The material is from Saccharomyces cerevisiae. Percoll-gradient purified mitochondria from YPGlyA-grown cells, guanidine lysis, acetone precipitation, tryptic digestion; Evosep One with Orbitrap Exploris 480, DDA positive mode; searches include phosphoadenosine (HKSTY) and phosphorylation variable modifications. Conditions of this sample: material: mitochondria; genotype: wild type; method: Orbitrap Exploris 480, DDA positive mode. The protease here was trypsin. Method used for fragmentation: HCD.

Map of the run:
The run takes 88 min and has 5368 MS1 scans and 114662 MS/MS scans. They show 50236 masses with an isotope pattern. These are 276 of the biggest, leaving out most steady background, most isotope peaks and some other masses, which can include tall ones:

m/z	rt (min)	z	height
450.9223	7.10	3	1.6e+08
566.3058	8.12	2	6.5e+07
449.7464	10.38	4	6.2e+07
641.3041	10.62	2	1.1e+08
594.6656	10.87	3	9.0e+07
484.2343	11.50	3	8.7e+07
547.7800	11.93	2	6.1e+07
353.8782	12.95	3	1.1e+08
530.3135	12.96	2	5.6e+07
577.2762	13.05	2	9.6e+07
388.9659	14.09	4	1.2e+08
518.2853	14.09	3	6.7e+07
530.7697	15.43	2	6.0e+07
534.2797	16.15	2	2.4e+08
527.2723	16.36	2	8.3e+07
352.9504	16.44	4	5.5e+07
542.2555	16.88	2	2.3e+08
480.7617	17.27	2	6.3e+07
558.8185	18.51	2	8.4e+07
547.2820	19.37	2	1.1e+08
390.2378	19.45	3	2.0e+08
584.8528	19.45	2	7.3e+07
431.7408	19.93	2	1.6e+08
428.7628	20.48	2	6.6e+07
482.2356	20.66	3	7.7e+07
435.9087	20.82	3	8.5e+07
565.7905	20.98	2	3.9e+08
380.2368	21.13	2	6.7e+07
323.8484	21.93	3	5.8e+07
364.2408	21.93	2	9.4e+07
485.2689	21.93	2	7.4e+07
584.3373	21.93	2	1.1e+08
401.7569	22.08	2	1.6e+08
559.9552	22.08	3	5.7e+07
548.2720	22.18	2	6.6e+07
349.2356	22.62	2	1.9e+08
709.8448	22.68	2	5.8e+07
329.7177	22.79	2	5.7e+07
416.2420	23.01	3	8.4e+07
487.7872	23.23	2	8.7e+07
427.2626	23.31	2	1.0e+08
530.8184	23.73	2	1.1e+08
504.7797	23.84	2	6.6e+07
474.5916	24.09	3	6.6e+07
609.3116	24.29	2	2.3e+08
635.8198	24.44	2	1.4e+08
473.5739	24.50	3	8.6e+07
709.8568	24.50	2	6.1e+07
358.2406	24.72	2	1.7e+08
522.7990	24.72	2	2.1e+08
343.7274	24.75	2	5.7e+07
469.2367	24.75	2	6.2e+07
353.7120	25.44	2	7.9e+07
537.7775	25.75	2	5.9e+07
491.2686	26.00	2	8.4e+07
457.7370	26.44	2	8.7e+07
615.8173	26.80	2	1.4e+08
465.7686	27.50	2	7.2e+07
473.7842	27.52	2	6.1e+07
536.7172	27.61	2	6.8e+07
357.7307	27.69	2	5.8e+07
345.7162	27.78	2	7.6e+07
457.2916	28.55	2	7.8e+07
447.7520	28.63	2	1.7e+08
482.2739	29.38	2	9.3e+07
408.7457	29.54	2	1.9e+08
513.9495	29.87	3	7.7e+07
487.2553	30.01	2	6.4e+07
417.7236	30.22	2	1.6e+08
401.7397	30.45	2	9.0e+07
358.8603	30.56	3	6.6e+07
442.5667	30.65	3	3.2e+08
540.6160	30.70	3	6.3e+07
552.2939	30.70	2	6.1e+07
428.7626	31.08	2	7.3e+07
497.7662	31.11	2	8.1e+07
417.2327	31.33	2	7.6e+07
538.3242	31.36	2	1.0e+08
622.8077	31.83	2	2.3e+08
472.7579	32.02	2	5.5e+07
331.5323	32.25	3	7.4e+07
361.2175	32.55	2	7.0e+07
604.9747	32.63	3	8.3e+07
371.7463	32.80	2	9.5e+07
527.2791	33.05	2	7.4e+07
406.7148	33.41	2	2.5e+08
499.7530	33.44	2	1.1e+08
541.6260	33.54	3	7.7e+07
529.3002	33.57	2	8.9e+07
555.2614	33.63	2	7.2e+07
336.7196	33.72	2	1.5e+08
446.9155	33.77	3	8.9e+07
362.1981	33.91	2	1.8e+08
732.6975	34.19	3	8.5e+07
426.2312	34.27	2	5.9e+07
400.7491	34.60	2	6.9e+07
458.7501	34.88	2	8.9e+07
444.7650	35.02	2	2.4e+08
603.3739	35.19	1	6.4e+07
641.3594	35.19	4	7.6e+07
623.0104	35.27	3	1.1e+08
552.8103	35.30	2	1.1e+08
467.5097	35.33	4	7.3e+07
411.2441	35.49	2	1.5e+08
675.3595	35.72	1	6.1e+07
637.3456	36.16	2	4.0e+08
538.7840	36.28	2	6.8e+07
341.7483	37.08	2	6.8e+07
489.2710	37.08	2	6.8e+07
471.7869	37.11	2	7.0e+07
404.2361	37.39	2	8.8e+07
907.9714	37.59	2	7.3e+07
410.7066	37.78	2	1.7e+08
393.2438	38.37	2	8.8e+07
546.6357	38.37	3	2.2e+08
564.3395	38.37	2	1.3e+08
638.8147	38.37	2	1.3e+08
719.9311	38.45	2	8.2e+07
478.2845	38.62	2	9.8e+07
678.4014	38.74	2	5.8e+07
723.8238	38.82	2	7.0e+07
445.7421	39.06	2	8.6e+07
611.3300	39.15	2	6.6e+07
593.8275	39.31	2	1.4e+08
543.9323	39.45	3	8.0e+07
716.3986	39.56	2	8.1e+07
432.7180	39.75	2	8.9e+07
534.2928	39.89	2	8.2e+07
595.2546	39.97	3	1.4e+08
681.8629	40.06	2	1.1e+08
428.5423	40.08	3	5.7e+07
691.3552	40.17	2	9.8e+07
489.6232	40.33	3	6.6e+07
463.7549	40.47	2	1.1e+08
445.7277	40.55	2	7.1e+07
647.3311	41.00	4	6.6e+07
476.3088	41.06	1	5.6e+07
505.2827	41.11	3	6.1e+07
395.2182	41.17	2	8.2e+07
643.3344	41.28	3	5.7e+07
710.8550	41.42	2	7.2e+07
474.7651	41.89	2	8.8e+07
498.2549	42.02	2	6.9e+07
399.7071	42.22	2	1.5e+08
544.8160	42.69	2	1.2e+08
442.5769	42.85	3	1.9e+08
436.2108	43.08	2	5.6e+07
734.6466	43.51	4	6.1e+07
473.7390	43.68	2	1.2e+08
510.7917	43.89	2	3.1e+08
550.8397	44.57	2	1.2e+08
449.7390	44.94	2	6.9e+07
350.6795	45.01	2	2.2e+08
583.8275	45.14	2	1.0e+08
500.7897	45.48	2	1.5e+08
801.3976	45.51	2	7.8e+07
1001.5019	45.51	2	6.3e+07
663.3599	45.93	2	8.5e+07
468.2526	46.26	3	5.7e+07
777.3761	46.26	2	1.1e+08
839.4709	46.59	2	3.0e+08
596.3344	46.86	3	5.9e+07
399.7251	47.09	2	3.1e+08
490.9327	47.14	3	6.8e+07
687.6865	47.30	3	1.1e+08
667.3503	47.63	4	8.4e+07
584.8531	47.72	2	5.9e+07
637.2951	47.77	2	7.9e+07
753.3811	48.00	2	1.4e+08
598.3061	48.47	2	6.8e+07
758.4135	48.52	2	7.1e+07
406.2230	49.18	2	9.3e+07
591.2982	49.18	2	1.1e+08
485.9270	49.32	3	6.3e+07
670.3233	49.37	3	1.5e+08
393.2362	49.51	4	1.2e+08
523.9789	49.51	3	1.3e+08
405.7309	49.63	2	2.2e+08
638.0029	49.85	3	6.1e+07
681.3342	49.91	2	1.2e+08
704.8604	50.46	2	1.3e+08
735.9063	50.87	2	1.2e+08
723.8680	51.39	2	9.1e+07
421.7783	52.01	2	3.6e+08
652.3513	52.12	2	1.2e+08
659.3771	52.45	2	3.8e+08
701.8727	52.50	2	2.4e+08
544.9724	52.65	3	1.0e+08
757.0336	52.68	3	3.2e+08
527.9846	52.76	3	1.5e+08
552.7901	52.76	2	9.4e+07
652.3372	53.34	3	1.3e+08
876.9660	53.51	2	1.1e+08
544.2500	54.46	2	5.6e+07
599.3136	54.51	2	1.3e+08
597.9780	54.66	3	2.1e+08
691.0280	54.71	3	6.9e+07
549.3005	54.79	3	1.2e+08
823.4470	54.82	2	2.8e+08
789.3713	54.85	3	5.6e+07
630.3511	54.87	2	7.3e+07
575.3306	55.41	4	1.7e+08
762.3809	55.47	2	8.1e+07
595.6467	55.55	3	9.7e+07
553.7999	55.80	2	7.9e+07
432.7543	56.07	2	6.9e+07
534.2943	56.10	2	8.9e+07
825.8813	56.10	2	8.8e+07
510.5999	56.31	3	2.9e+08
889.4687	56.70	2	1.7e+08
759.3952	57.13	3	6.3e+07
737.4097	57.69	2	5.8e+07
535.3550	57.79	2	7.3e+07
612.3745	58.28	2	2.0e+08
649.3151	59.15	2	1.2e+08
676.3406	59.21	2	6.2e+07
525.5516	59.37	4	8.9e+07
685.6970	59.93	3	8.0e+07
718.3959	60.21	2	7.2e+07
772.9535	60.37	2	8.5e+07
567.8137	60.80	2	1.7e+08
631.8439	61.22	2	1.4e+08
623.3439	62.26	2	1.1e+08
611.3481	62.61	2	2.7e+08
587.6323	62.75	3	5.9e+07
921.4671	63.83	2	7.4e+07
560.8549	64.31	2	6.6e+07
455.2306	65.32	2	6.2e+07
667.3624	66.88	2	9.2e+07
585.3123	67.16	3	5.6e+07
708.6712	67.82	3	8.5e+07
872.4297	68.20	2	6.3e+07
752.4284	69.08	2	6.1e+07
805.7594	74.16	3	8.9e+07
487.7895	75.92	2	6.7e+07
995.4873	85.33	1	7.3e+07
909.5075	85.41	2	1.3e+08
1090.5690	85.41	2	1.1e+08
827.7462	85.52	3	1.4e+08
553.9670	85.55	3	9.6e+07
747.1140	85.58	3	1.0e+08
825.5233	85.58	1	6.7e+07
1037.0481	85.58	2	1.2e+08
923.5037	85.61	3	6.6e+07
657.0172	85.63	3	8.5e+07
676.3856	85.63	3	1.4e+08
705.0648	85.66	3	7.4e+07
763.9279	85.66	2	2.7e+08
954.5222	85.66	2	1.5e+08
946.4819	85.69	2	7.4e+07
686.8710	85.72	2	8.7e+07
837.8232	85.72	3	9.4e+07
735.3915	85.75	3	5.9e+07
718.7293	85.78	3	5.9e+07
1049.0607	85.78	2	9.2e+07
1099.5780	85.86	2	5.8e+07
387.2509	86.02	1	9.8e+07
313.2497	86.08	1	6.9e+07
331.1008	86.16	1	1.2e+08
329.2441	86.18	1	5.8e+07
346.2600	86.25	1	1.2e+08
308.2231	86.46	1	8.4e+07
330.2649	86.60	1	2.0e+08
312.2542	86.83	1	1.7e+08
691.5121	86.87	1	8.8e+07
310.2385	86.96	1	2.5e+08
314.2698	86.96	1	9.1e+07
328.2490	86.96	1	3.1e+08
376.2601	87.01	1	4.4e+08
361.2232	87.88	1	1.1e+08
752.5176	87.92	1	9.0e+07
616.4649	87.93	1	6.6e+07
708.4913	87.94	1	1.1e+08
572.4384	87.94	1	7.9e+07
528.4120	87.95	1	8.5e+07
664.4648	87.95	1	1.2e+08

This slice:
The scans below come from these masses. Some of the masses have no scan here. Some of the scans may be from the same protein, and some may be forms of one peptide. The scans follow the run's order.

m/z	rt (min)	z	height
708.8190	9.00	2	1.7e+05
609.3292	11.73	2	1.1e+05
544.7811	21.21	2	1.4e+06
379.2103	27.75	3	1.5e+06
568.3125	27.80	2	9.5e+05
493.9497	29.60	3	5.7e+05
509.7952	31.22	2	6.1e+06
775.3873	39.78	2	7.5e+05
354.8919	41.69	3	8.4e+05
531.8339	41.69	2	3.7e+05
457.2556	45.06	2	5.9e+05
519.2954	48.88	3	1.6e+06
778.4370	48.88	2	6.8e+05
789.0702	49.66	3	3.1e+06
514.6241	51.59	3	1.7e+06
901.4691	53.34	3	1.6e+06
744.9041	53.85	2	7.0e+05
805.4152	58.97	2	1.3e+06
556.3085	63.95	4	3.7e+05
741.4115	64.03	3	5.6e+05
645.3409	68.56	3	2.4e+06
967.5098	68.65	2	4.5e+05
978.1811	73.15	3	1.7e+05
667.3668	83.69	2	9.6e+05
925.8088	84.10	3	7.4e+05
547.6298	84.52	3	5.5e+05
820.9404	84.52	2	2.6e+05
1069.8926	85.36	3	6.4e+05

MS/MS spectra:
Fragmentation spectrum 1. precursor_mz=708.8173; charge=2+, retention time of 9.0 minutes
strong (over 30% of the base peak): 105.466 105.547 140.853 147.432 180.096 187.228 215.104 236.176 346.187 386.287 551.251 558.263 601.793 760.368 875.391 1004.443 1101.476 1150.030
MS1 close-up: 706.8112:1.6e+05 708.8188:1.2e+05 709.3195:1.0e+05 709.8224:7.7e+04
Annotation:
m/z 346.187: y3+
m/z 558.263: y5+
m/z 760.368: y7+
m/z 875.391: y8+
m/z 1004.443: y9+
m/z 1101.476: y10+
m/z 551.251: y10++
m/z 215.104: b2+
Top hit: VDTPEDTTPDNGR
ID confidence: 0.99
Next best: none close
Protein: Cytochrome c peroxidase, mitochondrial (CCP1, P00431)

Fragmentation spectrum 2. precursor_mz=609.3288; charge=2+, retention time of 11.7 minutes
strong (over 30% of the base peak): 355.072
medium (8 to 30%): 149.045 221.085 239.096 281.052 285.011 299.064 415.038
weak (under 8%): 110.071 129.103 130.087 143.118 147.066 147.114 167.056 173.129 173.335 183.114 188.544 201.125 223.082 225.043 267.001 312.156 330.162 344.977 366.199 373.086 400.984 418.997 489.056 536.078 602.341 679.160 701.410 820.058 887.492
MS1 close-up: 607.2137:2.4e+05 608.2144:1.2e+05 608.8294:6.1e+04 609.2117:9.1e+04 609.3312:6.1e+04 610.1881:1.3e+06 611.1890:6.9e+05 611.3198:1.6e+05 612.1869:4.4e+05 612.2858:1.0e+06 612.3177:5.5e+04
Annotation:
m/z 147.114: y1+
m/z 602.341: y5+
m/z 701.410: y6+
m/z 887.492: y7+
m/z 201.125: b2+
m/z 129.103: y1-H2O+
m/z 130.087: y1-NH3+
m/z 183.114: b2-H2O+
m/z 312.156: b3-H2O+
m/z 173.129: a2+
Top hit: VTEWVANNRK picked at isotope +1
ID confidence: 0.90
Next best: none close
Protein: Mitochondrial intermembrane space cysteine motif-containing protein MIX23 (MIX23, P38162)

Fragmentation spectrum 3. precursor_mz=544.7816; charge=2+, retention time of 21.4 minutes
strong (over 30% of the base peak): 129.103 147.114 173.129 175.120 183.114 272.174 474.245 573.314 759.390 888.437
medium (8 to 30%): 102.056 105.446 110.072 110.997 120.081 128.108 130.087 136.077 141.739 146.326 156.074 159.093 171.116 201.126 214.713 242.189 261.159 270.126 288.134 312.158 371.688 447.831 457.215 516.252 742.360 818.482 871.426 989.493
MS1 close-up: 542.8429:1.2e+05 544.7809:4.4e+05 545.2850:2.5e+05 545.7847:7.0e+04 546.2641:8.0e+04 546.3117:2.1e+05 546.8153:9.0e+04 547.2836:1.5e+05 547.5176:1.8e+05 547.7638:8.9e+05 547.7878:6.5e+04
Annotation:
m/z 175.120: y1+
m/z 474.245: y4+
m/z 573.314: y5+
m/z 759.390: y6+
m/z 888.437: y7+
m/z 989.493: y8+
m/z 201.126: b2+
m/z 516.252: b4+
m/z 457.215: y4-NH3+
m/z 742.360: y6-NH3+
m/z 371.688: y6-NH3++
m/z 871.426: y7-NH3+
m/z 183.114: b2-H2O+
m/z 312.158: b3-H2O+
m/z 173.129: a2+
m/z 171.116: int. VA
m/z 102.056: imm. E
m/z 159.093: imm. W
Top hit: VTEWVANNR
ID confidence: 0.99
Next best: none close
Protein: Mitochondrial intermembrane space cysteine motif-containing protein MIX23 (MIX23, P38162)

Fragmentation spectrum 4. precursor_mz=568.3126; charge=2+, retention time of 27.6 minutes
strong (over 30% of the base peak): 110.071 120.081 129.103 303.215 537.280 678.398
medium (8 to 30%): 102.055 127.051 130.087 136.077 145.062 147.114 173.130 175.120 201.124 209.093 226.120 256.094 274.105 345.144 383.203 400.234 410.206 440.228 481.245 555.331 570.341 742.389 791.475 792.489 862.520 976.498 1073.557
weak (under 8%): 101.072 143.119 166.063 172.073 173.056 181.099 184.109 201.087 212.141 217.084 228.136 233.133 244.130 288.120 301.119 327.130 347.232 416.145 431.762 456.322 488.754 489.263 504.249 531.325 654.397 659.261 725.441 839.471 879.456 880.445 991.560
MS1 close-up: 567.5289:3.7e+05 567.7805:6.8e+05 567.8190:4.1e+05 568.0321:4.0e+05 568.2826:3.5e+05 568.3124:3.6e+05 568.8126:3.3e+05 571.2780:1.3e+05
Annotation:
m/z 175.120: y1+
m/z 303.215: y2+
m/z 531.325: y4+
m/z 678.398: y5+
m/z 791.475: y6+
m/z 862.520: y7+
m/z 431.762: y7++
m/z 991.560: y8+
m/z 145.062: b2+
m/z 274.105: b3+
m/z 345.144: b4+
m/z 481.245: b9++
m/z 400.234: y3-H2O+
m/z 127.051: b2-H2O+
m/z 256.094: b3-H2O+
m/z 327.130: b4-H2O+
m/z 288.120: int. SEA
m/z 102.055: imm. E
m/z 120.081: imm. F
Top hit: GSEAIFLDKR
ID confidence: 0.99
Next best: none close
Protein: Dynamin-like GTPase MGM1, mitochondrial (MGM1, P32266)

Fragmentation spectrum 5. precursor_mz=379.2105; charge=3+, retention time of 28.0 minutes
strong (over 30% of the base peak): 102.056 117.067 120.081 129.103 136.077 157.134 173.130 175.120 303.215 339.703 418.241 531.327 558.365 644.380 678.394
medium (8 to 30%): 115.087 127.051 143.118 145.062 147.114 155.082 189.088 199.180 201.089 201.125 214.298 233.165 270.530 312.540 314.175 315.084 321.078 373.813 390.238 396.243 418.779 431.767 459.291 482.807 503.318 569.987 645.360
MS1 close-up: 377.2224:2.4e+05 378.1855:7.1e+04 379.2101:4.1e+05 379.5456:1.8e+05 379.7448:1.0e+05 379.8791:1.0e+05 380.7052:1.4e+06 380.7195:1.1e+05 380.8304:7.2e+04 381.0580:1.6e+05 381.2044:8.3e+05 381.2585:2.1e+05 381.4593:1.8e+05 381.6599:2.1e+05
The same neutral mass as scan 4, in a different charge state and at about the same time. Shared peaks include that scan's b2+, y1+, y2+, y4+, y5+ and y7++.
Annotation:
m/z 175.120: y1+
m/z 303.215: y2+
m/z 418.241: y3+
m/z 531.327: y4+
m/z 678.394: y5+
m/z 339.703: y5++
m/z 396.243: y6++
m/z 431.767: y7++
m/z 145.062: b2+
m/z 127.051: b2-H2O+
m/z 117.067: a2+
m/z 201.089: int. EA
m/z 314.175: int. EAI
m/z 102.056: imm. E
m/z 120.081: imm. F
Top hit: GSEAIFLDKR
ID confidence: 0.99
Next best: none close
Protein: Dynamin-like GTPase MGM1, mitochondrial (MGM1, P32266)

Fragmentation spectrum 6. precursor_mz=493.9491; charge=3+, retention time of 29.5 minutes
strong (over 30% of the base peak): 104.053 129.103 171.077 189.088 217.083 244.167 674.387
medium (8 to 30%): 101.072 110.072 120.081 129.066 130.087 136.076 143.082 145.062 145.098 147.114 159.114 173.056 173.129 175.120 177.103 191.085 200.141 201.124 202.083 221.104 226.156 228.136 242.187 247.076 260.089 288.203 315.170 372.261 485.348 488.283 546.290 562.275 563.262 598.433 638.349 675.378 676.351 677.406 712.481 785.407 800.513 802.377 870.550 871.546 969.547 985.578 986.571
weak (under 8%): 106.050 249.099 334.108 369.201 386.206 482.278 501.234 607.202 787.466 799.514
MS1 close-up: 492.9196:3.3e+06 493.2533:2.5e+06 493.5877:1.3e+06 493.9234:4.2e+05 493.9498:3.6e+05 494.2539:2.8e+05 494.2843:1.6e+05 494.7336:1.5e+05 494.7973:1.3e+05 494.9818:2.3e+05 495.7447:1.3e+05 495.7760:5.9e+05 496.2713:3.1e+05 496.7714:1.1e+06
Annotation:
m/z 175.120: y1+
m/z 288.203: y2+
m/z 546.290: y4+
m/z 674.387: y5+
m/z 787.466: y6+
m/z 249.099: b2-NH3+
m/z 562.275: b5-H2O+
m/z 563.262: b5-NH3+
m/z 676.351: b6-NH3+
m/z 101.072: a1+
m/z 110.072: imm. H
Top hit: QHSINLIKEELR
ID confidence: 0.90
Next best: none close
Protein: Dynamin-like GTPase MGM1, mitochondrial (MGM1, P32266)

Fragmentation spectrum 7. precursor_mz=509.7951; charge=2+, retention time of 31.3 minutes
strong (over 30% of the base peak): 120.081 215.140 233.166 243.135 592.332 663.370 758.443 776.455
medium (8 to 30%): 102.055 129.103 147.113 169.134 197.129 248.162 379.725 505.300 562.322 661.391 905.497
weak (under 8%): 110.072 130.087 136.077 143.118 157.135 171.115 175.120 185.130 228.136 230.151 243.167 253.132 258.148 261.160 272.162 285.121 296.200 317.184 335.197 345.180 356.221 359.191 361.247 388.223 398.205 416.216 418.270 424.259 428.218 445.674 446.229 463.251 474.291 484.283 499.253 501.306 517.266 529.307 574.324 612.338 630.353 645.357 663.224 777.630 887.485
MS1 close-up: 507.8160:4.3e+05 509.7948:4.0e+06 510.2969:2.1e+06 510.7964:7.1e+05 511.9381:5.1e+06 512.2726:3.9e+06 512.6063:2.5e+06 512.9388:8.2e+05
Annotation:
m/z 147.113: y1+
m/z 248.162: y2+
m/z 361.247: y3+
m/z 418.270: y4+
m/z 505.300: y5+
m/z 592.332: y6+
m/z 663.370: y7+
m/z 776.455: y8+
m/z 905.497: y9+
m/z 243.135: b2+
m/z 356.221: b3+
m/z 129.103: y1-H2O+
m/z 130.087: y1-NH3+
m/z 230.151: y2-H2O+
m/z 574.324: y6-H2O+
m/z 645.357: y7-H2O+
m/z 758.443: y8-H2O+
m/z 379.725: y8-H2O++
m/z 887.485: y9-H2O+
m/z 215.140: a2+
m/z 143.118: int. GL-CO
m/z 157.135: int. LA-CO
m/z 171.115: int. GL
m/z 185.130: int. LA
m/z 258.148: int. SGL
m/z 272.162: int. LAS
m/z 345.180: int. SSGL
m/z 102.055: imm. E
Top hit: LELASSGLTK
ID confidence: 0.99
Next best: none close
Protein: Dynamin-like GTPase MGM1, mitochondrial (MGM1, P32266)

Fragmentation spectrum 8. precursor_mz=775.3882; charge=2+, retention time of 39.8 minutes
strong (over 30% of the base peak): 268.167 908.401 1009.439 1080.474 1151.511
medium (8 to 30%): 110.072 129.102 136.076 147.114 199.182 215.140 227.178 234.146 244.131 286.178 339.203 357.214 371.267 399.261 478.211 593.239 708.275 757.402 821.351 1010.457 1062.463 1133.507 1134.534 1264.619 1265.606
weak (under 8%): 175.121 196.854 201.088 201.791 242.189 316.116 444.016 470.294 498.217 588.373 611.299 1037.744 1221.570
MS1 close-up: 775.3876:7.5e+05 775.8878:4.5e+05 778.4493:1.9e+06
Annotation:
m/z 147.114: y1+
m/z 234.146: y2+
m/z 478.211: y4+
m/z 593.239: y5+
m/z 708.275: y6+
m/z 821.351: y7+
m/z 908.401: y8+
m/z 1009.439: y9+
m/z 1080.474: y10+
m/z 1151.511: y11+
m/z 286.178: b3+
m/z 399.261: b4+
m/z 470.294: b5+
m/z 129.102: y1-H2O+
m/z 1062.463: y10-H2O+
m/z 1133.507: y11-H2O+
m/z 268.167: b3-H2O+
m/z 371.267: a4+
m/z 199.182: int. LI-CO
m/z 215.140: int. TL
m/z 227.178: int. LI
m/z 244.131: int. AAT
m/z 357.214: int. IAAT
Top hit: ATLIAATSLDDDESK
ID confidence: 0.99
Next best: none close
Protein: Dynamin-like GTPase MGM1, mitochondrial (MGM1, P32266)

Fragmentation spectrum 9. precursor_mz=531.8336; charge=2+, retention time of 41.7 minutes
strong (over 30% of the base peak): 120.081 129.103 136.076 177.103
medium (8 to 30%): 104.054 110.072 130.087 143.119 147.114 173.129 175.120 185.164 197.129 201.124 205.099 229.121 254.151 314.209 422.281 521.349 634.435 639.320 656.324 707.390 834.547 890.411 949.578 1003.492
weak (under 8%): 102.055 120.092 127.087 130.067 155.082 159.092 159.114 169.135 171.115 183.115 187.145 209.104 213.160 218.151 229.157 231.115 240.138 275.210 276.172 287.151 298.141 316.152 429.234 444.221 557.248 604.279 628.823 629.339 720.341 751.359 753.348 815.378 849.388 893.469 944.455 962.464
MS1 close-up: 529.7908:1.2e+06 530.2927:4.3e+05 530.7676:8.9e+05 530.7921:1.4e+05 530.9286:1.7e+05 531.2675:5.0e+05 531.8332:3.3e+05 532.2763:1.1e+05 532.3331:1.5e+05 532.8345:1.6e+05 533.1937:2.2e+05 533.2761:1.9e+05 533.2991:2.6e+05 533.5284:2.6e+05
Annotation:
m/z 147.114: y1+
m/z 275.210: y2+
m/z 422.281: y3+
m/z 521.349: y4+
m/z 634.435: y5+
m/z 834.547: y7+
m/z 949.578: y8+
m/z 229.121: b2+
m/z 316.152: b3+
m/z 429.234: b4+
m/z 129.103: y1-H2O+
m/z 130.087: y1-NH3+
m/z 298.141: b3-H2O+
m/z 201.124: a2+
m/z 314.209: int. SIL
m/z 120.081: imm. F
Top hit: IDSILVFKK
ID confidence: 0.99
Next best: none close
Protein: Dynamin-like GTPase MGM1, mitochondrial (MGM1, P32266)

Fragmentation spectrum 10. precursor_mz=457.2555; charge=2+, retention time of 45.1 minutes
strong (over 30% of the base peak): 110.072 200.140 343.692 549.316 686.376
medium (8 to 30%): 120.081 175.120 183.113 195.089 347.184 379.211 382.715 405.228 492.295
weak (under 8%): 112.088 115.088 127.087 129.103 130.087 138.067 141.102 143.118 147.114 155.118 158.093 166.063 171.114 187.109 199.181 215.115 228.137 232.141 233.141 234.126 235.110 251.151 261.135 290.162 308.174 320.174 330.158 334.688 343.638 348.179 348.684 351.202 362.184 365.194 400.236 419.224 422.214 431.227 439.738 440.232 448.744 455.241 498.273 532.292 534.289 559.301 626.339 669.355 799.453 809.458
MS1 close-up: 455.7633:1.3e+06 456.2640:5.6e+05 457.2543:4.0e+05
Annotation:
m/z 175.120: y1+
m/z 232.141: y2+
m/z 379.211: y3+
m/z 492.295: y4+
m/z 549.316: y5+
m/z 686.376: y6+
m/z 343.692: y6++
m/z 799.453: y7+
m/z 400.236: y7++
m/z 228.137: b2+
m/z 365.194: b3+
m/z 422.214: b4+
m/z 158.093: y1-NH3+
m/z 215.115: y2-NH3+
m/z 362.184: y3-NH3+
m/z 532.292: y5-NH3+
m/z 669.355: y6-NH3+
m/z 347.184: b3-H2O+
m/z 200.140: a2+
m/z 448.744: p-NH3++
m/z 143.118: int. GI-CO
m/z 171.114: int. GI
m/z 195.089: int. HG
m/z 251.151: int. LH
m/z 308.174: int. LHG
m/z 455.241: int. HGIF
m/z 110.072: imm. H
m/z 112.088: imm. R-NH3
m/z 120.081: imm. F
Top hit: NLHGIFGR
ID confidence: 0.65
Next best: NLHGLFGR [0.35]
Protein: Cytochrome c isoform 1 (CYC1, P00044) (or a close relative)

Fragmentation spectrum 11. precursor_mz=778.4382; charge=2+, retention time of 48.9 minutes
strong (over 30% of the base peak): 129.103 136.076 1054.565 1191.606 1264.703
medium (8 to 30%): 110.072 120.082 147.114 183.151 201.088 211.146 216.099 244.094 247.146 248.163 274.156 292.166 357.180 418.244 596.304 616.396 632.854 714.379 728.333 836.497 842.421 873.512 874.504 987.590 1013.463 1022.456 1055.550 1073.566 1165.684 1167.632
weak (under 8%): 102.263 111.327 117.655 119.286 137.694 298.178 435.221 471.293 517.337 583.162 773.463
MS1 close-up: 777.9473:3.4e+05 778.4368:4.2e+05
Annotation:
m/z 147.114: y1+
m/z 248.163: y2+
m/z 517.337: y5+
m/z 616.396: y6+
m/z 836.497: y8+
m/z 1054.565: y10+
m/z 1167.632: y11+
m/z 1264.703: y12+
m/z 632.854: y12++
m/z 714.379: y13++
m/z 292.166: b2+
m/z 129.103: y1-H2O+
m/z 274.156: b2-H2O+
m/z 298.178: int. PLS
m/z 136.076: imm. Y
Top hit: KYPLSMGYVGVITK
ID confidence: 0.99
Next best: none close
Protein: Dynamin-like GTPase MGM1, mitochondrial (MGM1, P32266)

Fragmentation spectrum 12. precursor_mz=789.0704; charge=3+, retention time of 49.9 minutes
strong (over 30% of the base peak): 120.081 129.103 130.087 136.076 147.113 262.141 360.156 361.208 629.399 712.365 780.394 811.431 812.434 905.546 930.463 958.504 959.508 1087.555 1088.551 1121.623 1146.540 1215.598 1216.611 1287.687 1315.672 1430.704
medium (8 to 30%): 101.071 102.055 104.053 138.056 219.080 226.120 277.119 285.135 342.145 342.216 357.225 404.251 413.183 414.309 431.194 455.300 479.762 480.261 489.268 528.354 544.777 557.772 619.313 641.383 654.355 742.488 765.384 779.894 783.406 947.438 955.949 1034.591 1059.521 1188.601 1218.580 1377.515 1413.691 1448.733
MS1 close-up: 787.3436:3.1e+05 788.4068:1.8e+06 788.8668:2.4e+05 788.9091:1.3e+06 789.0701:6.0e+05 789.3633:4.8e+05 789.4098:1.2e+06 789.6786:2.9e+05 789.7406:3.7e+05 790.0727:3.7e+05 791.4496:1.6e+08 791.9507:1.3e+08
Annotation:
m/z 147.113: y1+
m/z 414.309: y3+
m/z 528.354: y4+
m/z 629.399: y5+
m/z 742.488: y6+
m/z 905.546: y7+
m/z 1034.591: y8+
m/z 1121.623: y9+
m/z 955.949: y15++
m/z 342.216: b3+
m/z 455.300: b4+
m/z 641.383: b5+
m/z 129.103: y1-H2O+
m/z 130.087: y1-NH3+
m/z 947.438: y15-NH3++
m/z 226.120: b2-NH3+
m/z 102.055: imm. E
m/z 104.053: imm. M
m/z 136.076: imm. Y
Top hit: KNVLWDENNMSEYLTNPK(+42.05)K
ID confidence: 0.90
Next best: none close
Protein: Cytochrome c isoform 1 (CYC1, P00044)

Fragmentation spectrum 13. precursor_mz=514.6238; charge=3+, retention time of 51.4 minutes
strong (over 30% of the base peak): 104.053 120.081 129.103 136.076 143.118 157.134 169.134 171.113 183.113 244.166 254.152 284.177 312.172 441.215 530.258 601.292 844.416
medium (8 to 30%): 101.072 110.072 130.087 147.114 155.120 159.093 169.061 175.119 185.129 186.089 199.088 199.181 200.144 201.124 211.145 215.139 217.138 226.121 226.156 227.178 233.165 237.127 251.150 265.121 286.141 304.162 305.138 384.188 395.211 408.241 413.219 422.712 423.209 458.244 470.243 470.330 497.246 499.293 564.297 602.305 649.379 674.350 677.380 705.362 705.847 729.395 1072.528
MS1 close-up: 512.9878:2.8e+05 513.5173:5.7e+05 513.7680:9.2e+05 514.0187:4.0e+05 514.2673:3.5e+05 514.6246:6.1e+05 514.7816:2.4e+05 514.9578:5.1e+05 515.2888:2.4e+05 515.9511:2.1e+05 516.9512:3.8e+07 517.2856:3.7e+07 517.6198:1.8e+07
Annotation:
m/z 147.114: y1+
m/z 244.166: y2+
m/z 470.330: y4+
m/z 171.113: b2+
m/z 677.380: b7+
m/z 1072.528: b10+
m/z 129.103: y1-H2O+
m/z 130.087: y1-NH3+
m/z 226.156: y2-H2O+
m/z 143.118: a2+
m/z 649.379: a7+
m/z 101.072: imm. Q
m/z 104.053: imm. M
m/z 110.072: imm. H
m/z 136.076: imm. Y
Top hit: LGQHIGAMTYLLPK
ID confidence: 0.90
Next best: none close
Protein: ABC1 family protein MCP2 (MCP2, Q06567)

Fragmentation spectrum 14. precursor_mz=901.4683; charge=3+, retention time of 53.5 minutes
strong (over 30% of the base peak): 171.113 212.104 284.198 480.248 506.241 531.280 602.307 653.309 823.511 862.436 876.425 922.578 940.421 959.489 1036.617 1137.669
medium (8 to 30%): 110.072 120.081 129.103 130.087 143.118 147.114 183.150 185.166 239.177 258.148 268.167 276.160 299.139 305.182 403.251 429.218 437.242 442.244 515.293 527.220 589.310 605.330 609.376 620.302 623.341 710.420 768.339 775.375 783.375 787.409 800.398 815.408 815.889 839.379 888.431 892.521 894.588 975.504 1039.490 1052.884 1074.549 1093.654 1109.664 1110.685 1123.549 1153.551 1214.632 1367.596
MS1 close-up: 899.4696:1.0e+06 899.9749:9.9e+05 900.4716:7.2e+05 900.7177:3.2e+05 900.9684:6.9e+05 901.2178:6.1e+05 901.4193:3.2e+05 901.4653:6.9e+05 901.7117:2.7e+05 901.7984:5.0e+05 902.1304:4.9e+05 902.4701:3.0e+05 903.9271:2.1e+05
Annotation:
m/z 506.241: y4+
m/z 653.309: y5+
m/z 768.339: y6+
m/z 839.379: y7+
m/z 940.421: y8+
m/z 1039.490: y9+
m/z 1153.551: y10+
m/z 609.376: b5+
m/z 710.420: b6+
m/z 823.511: b7+
m/z 922.578: b8+
m/z 1036.617: b9+
m/z 1137.669: b10+
m/z 442.244: y4-CH4SO+
m/z 589.310: y5-CH4SO+
m/z 775.375: y7-CH4SO+
m/z 876.425: y8-CH4SO+
m/z 403.251: b7-H2O++
m/z 299.139: int. PNS
m/z 527.220: int. PNSNN
m/z 120.081: imm. F
Top hit: RPIELTLVNTPNSNNVTADFPSM(+15.99)R
ID confidence: 0.90
Next best: none close
Protein: Dynamin-like GTPase MGM1, mitochondrial (MGM1, P32266)

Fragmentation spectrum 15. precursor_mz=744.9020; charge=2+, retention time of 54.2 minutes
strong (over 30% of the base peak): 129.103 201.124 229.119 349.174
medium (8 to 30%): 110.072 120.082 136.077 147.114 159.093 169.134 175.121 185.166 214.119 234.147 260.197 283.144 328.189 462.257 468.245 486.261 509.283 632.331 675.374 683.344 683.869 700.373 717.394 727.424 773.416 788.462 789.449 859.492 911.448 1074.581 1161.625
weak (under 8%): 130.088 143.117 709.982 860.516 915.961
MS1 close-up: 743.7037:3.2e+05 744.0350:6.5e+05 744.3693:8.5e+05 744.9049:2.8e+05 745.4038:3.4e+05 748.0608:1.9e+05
Annotation:
m/z 147.114: y1+
m/z 234.147: y2+
m/z 349.174: y3+
m/z 462.257: y4+
m/z 675.374: y6+
m/z 788.462: y7+
m/z 859.492: y8+
m/z 1074.581: y10+
m/z 1161.625: y11+
m/z 229.119: b2+
m/z 328.189: b3+
m/z 129.103: y1-H2O+
m/z 130.088: y1-NH3+
m/z 683.344: b7-H2O+
m/z 911.448: b9-NH3+
m/z 201.124: a2+
m/z 214.119: int. NV
Top hit: DLVSNTAINVLN(+0.98)SK
ID confidence: 0.99
Next best: none close
Protein: Dynamin-like GTPase MGM1, mitochondrial (MGM1, P32266)

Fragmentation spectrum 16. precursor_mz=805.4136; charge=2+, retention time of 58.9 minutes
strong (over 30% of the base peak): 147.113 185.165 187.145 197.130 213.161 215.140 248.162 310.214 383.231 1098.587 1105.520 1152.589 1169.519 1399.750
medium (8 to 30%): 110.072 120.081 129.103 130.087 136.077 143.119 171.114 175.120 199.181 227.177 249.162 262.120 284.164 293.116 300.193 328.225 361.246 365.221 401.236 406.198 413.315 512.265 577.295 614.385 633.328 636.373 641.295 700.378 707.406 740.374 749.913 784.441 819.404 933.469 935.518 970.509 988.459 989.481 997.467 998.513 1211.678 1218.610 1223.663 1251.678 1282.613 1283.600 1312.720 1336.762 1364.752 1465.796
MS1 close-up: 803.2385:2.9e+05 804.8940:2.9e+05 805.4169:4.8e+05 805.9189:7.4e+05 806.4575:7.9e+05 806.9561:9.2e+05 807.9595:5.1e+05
Annotation:
m/z 147.113: y1+
m/z 365.221: y3+
m/z 641.295: y5+
m/z 740.374: y6+
m/z 997.467: y8+
m/z 1169.519: y10+
m/z 1282.613: y11+
m/z 215.140: b2+
m/z 328.225: b3+
m/z 1098.587: b10+
m/z 129.103: y1-H2O+
m/z 130.087: y1-NH3+
m/z 933.469: y8-CH4SO+
m/z 1105.520: y10-CH4SO+
m/z 1218.610: y11-CH4SO+
m/z 197.130: b2-H2O+
m/z 310.214: b3-H2O+
m/z 187.145: a2+
m/z 120.081: imm. F
Top hit: LTLLGDEQVEM(+15.99)FAK
ID confidence: 0.99
Next best: none close
Protein: Dynamin-like GTPase MGM1, mitochondrial (MGM1, P32266)

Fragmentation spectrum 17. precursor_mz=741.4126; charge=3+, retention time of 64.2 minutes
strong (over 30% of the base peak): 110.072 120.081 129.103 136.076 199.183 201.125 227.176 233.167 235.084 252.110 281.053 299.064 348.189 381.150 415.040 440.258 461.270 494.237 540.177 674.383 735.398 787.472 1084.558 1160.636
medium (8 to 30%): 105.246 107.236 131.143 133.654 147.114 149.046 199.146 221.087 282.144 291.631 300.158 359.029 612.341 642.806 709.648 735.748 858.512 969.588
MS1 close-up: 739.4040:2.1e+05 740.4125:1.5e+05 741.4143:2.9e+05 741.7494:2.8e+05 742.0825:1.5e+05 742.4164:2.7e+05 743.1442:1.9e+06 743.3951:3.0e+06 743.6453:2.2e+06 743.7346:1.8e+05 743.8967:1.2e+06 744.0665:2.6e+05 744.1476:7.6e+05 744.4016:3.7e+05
Annotation:
m/z 147.114: y1+
m/z 348.189: y3+
m/z 461.270: y4+
m/z 674.383: y6+
m/z 787.472: y7+
m/z 858.512: y8+
m/z 1160.636: y11+
m/z 252.110: b2+
m/z 381.150: b3+
m/z 494.237: b4+
m/z 129.103: y1-H2O+
m/z 235.084: b2-NH3+
m/z 735.398: p-H2O+++
m/z 735.748: p-NH3+++
m/z 110.072: imm. H
Top hit: NHELIKDLVSNTAINVLNSK
ID confidence: 0.99
Next best: none close
Protein: Dynamin-like GTPase MGM1, mitochondrial (MGM1, P32266)

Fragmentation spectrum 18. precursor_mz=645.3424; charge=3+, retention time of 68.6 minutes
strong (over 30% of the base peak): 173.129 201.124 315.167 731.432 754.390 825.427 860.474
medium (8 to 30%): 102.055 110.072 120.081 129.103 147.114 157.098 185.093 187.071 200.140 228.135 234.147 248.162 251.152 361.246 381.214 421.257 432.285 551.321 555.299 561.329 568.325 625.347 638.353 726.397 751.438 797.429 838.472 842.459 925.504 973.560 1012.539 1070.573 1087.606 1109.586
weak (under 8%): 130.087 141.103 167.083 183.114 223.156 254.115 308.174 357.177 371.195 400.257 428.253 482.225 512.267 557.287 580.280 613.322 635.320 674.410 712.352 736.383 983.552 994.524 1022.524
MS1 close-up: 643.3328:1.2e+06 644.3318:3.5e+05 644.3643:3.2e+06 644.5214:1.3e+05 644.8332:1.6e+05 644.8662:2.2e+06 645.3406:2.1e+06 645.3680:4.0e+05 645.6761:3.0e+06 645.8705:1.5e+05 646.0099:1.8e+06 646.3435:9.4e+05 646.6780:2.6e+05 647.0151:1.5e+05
Annotation:
m/z 147.114: y1+
m/z 234.147: y2+
m/z 381.214: y3+
m/z 551.321: y5+
m/z 638.353: y6+
m/z 751.438: y7+
m/z 838.472: y8+
m/z 925.504: y9+
m/z 1012.539: y10+
m/z 1109.586: y11+
m/z 555.299: y11++
m/z 251.152: b2+
m/z 308.174: b3+
m/z 421.257: b4+
m/z 568.325: b5+
m/z 625.347: b6+
m/z 754.390: b7+
m/z 825.427: b8+
m/z 129.103: y1-H2O+
m/z 130.087: y1-NH3+
m/z 994.524: y10-H2O+
m/z 736.383: b7-H2O+
m/z 223.156: a2+
m/z 726.397: a7+
m/z 797.429: a8+
m/z 102.055: imm. E
m/z 110.072: imm. H
m/z 120.081: imm. F
Top hit: HLGLFGEAPSSSLSGIFSK
ID confidence: 0.99
Next best: none close
Protein: Dynamin-like GTPase MGM1, mitochondrial (MGM1, P32266)

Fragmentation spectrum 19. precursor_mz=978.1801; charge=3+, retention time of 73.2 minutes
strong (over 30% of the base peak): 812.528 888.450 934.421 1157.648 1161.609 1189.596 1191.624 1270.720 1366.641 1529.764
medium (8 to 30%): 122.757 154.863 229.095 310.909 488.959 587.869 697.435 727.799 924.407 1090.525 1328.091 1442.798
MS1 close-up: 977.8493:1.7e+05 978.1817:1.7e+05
Annotation:
m/z 812.528: y7+
m/z 1157.648: y10+
m/z 888.450: b7+
m/z 1090.525: b9+
m/z 1189.596: b10+
m/z 1191.624: y22-NH3++
Top hit: RMLMELNMAVPTSEAVSEEPIQLTIK picked at isotope +2
ID confidence: 0.60
Next best: none of these [0.40]
Protein: Dynamin-like GTPase MGM1, mitochondrial (MGM1, P32266), if the peptide is right

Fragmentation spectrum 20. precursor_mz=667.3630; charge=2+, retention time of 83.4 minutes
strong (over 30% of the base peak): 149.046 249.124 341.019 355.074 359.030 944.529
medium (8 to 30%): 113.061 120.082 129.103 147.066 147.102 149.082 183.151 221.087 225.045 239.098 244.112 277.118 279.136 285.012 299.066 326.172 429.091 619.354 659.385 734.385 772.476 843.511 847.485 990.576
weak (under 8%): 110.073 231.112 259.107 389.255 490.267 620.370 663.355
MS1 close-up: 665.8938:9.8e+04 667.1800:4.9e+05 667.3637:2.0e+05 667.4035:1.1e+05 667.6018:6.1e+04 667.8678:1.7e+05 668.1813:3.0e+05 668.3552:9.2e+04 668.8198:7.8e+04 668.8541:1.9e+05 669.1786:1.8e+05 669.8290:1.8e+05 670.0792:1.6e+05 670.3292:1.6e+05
Annotation:
m/z 389.255: y3+
m/z 619.354: y5+
m/z 734.385: y6+
m/z 847.485: y7+
m/z 944.529: y8+
m/z 277.118: b2+
m/z 259.107: b2-H2O+
m/z 249.124: a2+
m/z 326.172: int. PLD
m/z 120.082: imm. F
Top hit: EFIPLDVMLTR
ID confidence: 0.99
Next best: none close
Protein: ABC1 family protein MCP2 (MCP2, Q06567)

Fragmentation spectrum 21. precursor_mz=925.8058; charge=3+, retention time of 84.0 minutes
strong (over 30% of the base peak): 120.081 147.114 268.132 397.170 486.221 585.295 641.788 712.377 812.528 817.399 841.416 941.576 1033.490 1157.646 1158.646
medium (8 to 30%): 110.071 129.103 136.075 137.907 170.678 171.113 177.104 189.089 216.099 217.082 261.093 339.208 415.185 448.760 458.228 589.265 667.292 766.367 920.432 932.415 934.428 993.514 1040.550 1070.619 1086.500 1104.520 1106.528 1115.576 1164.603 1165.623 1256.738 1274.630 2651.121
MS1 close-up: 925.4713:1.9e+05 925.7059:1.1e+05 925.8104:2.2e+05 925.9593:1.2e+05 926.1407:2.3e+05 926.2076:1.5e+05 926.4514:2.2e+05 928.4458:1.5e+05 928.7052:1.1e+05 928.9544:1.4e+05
Annotation:
m/z 147.114: y1+
m/z 812.528: y7+
m/z 941.576: y8+
m/z 1070.619: y9+
m/z 1157.646: y10+
m/z 934.428: b8+
m/z 1033.490: b9+
m/z 129.103: y1-H2O+
m/z 339.208: int. PIQ
m/z 415.185: int. PTSE
m/z 486.221: int. PTSEA
m/z 585.295: int. PTSEAV
m/z 1158.646: y10+ isotope
Top hit: MLMELNMAVPTSEAVSEEPIQLTIK picked at isotope +1
ID confidence: 0.90
Next best: none close
Protein: Dynamin-like GTPase MGM1, mitochondrial (MGM1, P32266)

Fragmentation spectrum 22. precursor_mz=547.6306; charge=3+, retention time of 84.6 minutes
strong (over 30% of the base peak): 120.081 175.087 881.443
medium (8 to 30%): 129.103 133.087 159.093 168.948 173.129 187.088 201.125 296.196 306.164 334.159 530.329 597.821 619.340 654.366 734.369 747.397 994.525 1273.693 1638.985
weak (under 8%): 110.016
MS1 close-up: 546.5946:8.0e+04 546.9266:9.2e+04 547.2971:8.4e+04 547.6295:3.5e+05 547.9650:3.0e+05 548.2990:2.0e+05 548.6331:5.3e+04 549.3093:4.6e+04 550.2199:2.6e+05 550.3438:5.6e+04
Annotation:
m/z 619.340: y5+
m/z 734.369: y6+
m/z 881.443: y7+
m/z 994.525: y8+
m/z 597.821: y10++
m/z 654.366: y11++
m/z 747.397: y12++
m/z 334.159: b2+
m/z 129.103: y1-H2O+
m/z 306.164: a2+
m/z 173.129: int. LS-CO
m/z 201.125: int. LS
m/z 120.081: imm. F
m/z 159.093: imm. W
Top hit: FWLSLLFDKDQTK
ID confidence: 0.99
Next best: none close
Protein: ABC1 family protein MCP2 (MCP2, Q06567)

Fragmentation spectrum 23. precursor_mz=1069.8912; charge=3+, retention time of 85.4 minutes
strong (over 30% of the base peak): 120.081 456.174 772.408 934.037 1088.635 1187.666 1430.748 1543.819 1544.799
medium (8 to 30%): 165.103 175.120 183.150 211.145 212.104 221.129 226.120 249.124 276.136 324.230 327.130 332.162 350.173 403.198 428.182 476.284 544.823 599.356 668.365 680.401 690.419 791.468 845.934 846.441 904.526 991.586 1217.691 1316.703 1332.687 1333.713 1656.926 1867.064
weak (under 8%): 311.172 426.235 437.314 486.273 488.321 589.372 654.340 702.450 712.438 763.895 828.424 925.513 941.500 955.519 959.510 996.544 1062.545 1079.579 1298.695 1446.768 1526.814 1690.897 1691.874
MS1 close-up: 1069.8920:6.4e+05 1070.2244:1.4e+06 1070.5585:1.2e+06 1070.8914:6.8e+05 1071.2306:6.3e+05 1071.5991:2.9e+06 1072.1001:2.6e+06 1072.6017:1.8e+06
Annotation:
m/z 175.120: y1+
m/z 476.284: y4+
m/z 589.372: y5+
m/z 690.419: y6+
m/z 791.468: y7+
m/z 991.586: y9+
m/z 1088.635: y10+
m/z 544.823: y10++
m/z 1217.691: y11+
m/z 1332.687: y12+
m/z 1446.768: y13+
m/z 1543.819: y14+
m/z 772.408: y14++
m/z 1690.897: y15+
m/z 845.934: y15++
m/z 249.124: b2+
m/z 350.173: b3+
m/z 846.441: b8+
m/z 959.510: b9+
m/z 763.895: y14-NH3++
m/z 1544.799: y28-H2O++
m/z 332.162: b3-H2O+
m/z 403.198: b4-H2O+
m/z 828.424: b8-H2O+
m/z 941.500: b9-H2O+
m/z 221.129: a2+
m/z 212.104: int. PN
m/z 226.120: int. PQ
m/z 327.130: int. PND
m/z 426.235: int. PQSL
m/z 456.174: int. PNDE
m/z 668.365: int. PQSLLE
m/z 120.081: imm. F
Top hit: TFTAPQSLLETNLTFPNDEPSLTTITVTR
ID confidence: 0.99
Next best: none close
Protein: Mitochondrial intermembrane space cysteine motif-containing protein MIX23 (MIX23, P38162)

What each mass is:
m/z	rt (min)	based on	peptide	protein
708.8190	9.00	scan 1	VDTPEDTTPDNGR	CCP1
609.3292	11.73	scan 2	VTEWVANNRK picked at isotope +1	MIX23
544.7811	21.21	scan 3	VTEWVANNR	MIX23
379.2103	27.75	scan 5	GSEAIFLDKR	MGM1
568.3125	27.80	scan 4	GSEAIFLDKR	MGM1
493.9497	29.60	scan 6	QHSINLIKEELR	MGM1
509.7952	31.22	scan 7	LELASSGLTK	MGM1
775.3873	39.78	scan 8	ATLIAATSLDDDESK	MGM1
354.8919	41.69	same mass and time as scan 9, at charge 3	IDSILVFKK	MGM1
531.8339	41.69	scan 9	IDSILVFKK	MGM1
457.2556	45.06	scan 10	NLHGIFGR (I or L uncertain)	CYC1 (or a close relative)
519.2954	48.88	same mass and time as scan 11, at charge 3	KYPLSMGYVGVITK	MGM1
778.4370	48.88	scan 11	KYPLSMGYVGVITK	MGM1
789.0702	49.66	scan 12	KNVLWDENNMSEYLTNPK(+42.05)K	CYC1
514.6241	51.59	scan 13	LGQHIGAMTYLLPK	MCP2
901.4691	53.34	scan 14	RPIELTLVNTPNSNNVTADFPSM(+15.99)R	MGM1
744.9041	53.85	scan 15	DLVSNTAINVLN(+0.98)SK	MGM1
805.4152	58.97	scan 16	LTLLGDEQVEM(+15.99)FAK	MGM1
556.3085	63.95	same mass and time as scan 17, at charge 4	NHELIKDLVSNTAINVLNSK	MGM1
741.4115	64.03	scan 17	NHELIKDLVSNTAINVLNSK	MGM1
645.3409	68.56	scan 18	HLGLFGEAPSSSLSGIFSK	MGM1
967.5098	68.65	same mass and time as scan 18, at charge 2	HLGLFGEAPSSSLSGIFSK	MGM1
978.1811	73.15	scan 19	RMLMELNMAVPTSEAVSEEPIQLTIK picked at isotope +2 (uncertain)	MGM1, if the peptide is right
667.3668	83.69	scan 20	EFIPLDVMLTR	MCP2
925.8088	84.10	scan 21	MLMELNMAVPTSEAVSEEPIQLTIK picked at isotope +1	MGM1
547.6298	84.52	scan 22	FWLSLLFDKDQTK	MCP2
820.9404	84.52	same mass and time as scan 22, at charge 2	FWLSLLFDKDQTK	MCP2
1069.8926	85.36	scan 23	TFTAPQSLLETNLTFPNDEPSLTTITVTR	MIX23

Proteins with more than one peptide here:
- Scans 2, 3 and 23: 3 peptides of Mitochondrial intermembrane space cysteine motif-containing protein MIX23 (MIX23, P38162). These scans cover residues 7-35 and 152-161 of its 196 residues.
- Scans 4, 5, 6, 7, 8, 9, 11, 14, 15, 16, 17, 18 and 21: 12 peptides of Dynamin-like GTPase MGM1, mitochondrial (MGM1, P32266). These scans cover residues 140-154, 246-269, 282-306, 403-416, 425-443, 607-616, 646-665, 696-707, 753-762, 826-839 and 864-872 of its 881 residues. Scan 19 may belong here too.
- Scans 10 and 12: 2 peptides of Cytochrome c isoform 1 (CYC1, P00044). These scans cover residues 37-44 and 61-79 of its 109 residues. 1 of the peptides could also come from a close relative.
- Scans 13, 20 and 22: 3 peptides of ABC1 family protein MCP2 (MCP2, Q06567). These scans cover residues 126-139, 218-228 and 390-402 of its 569 residues.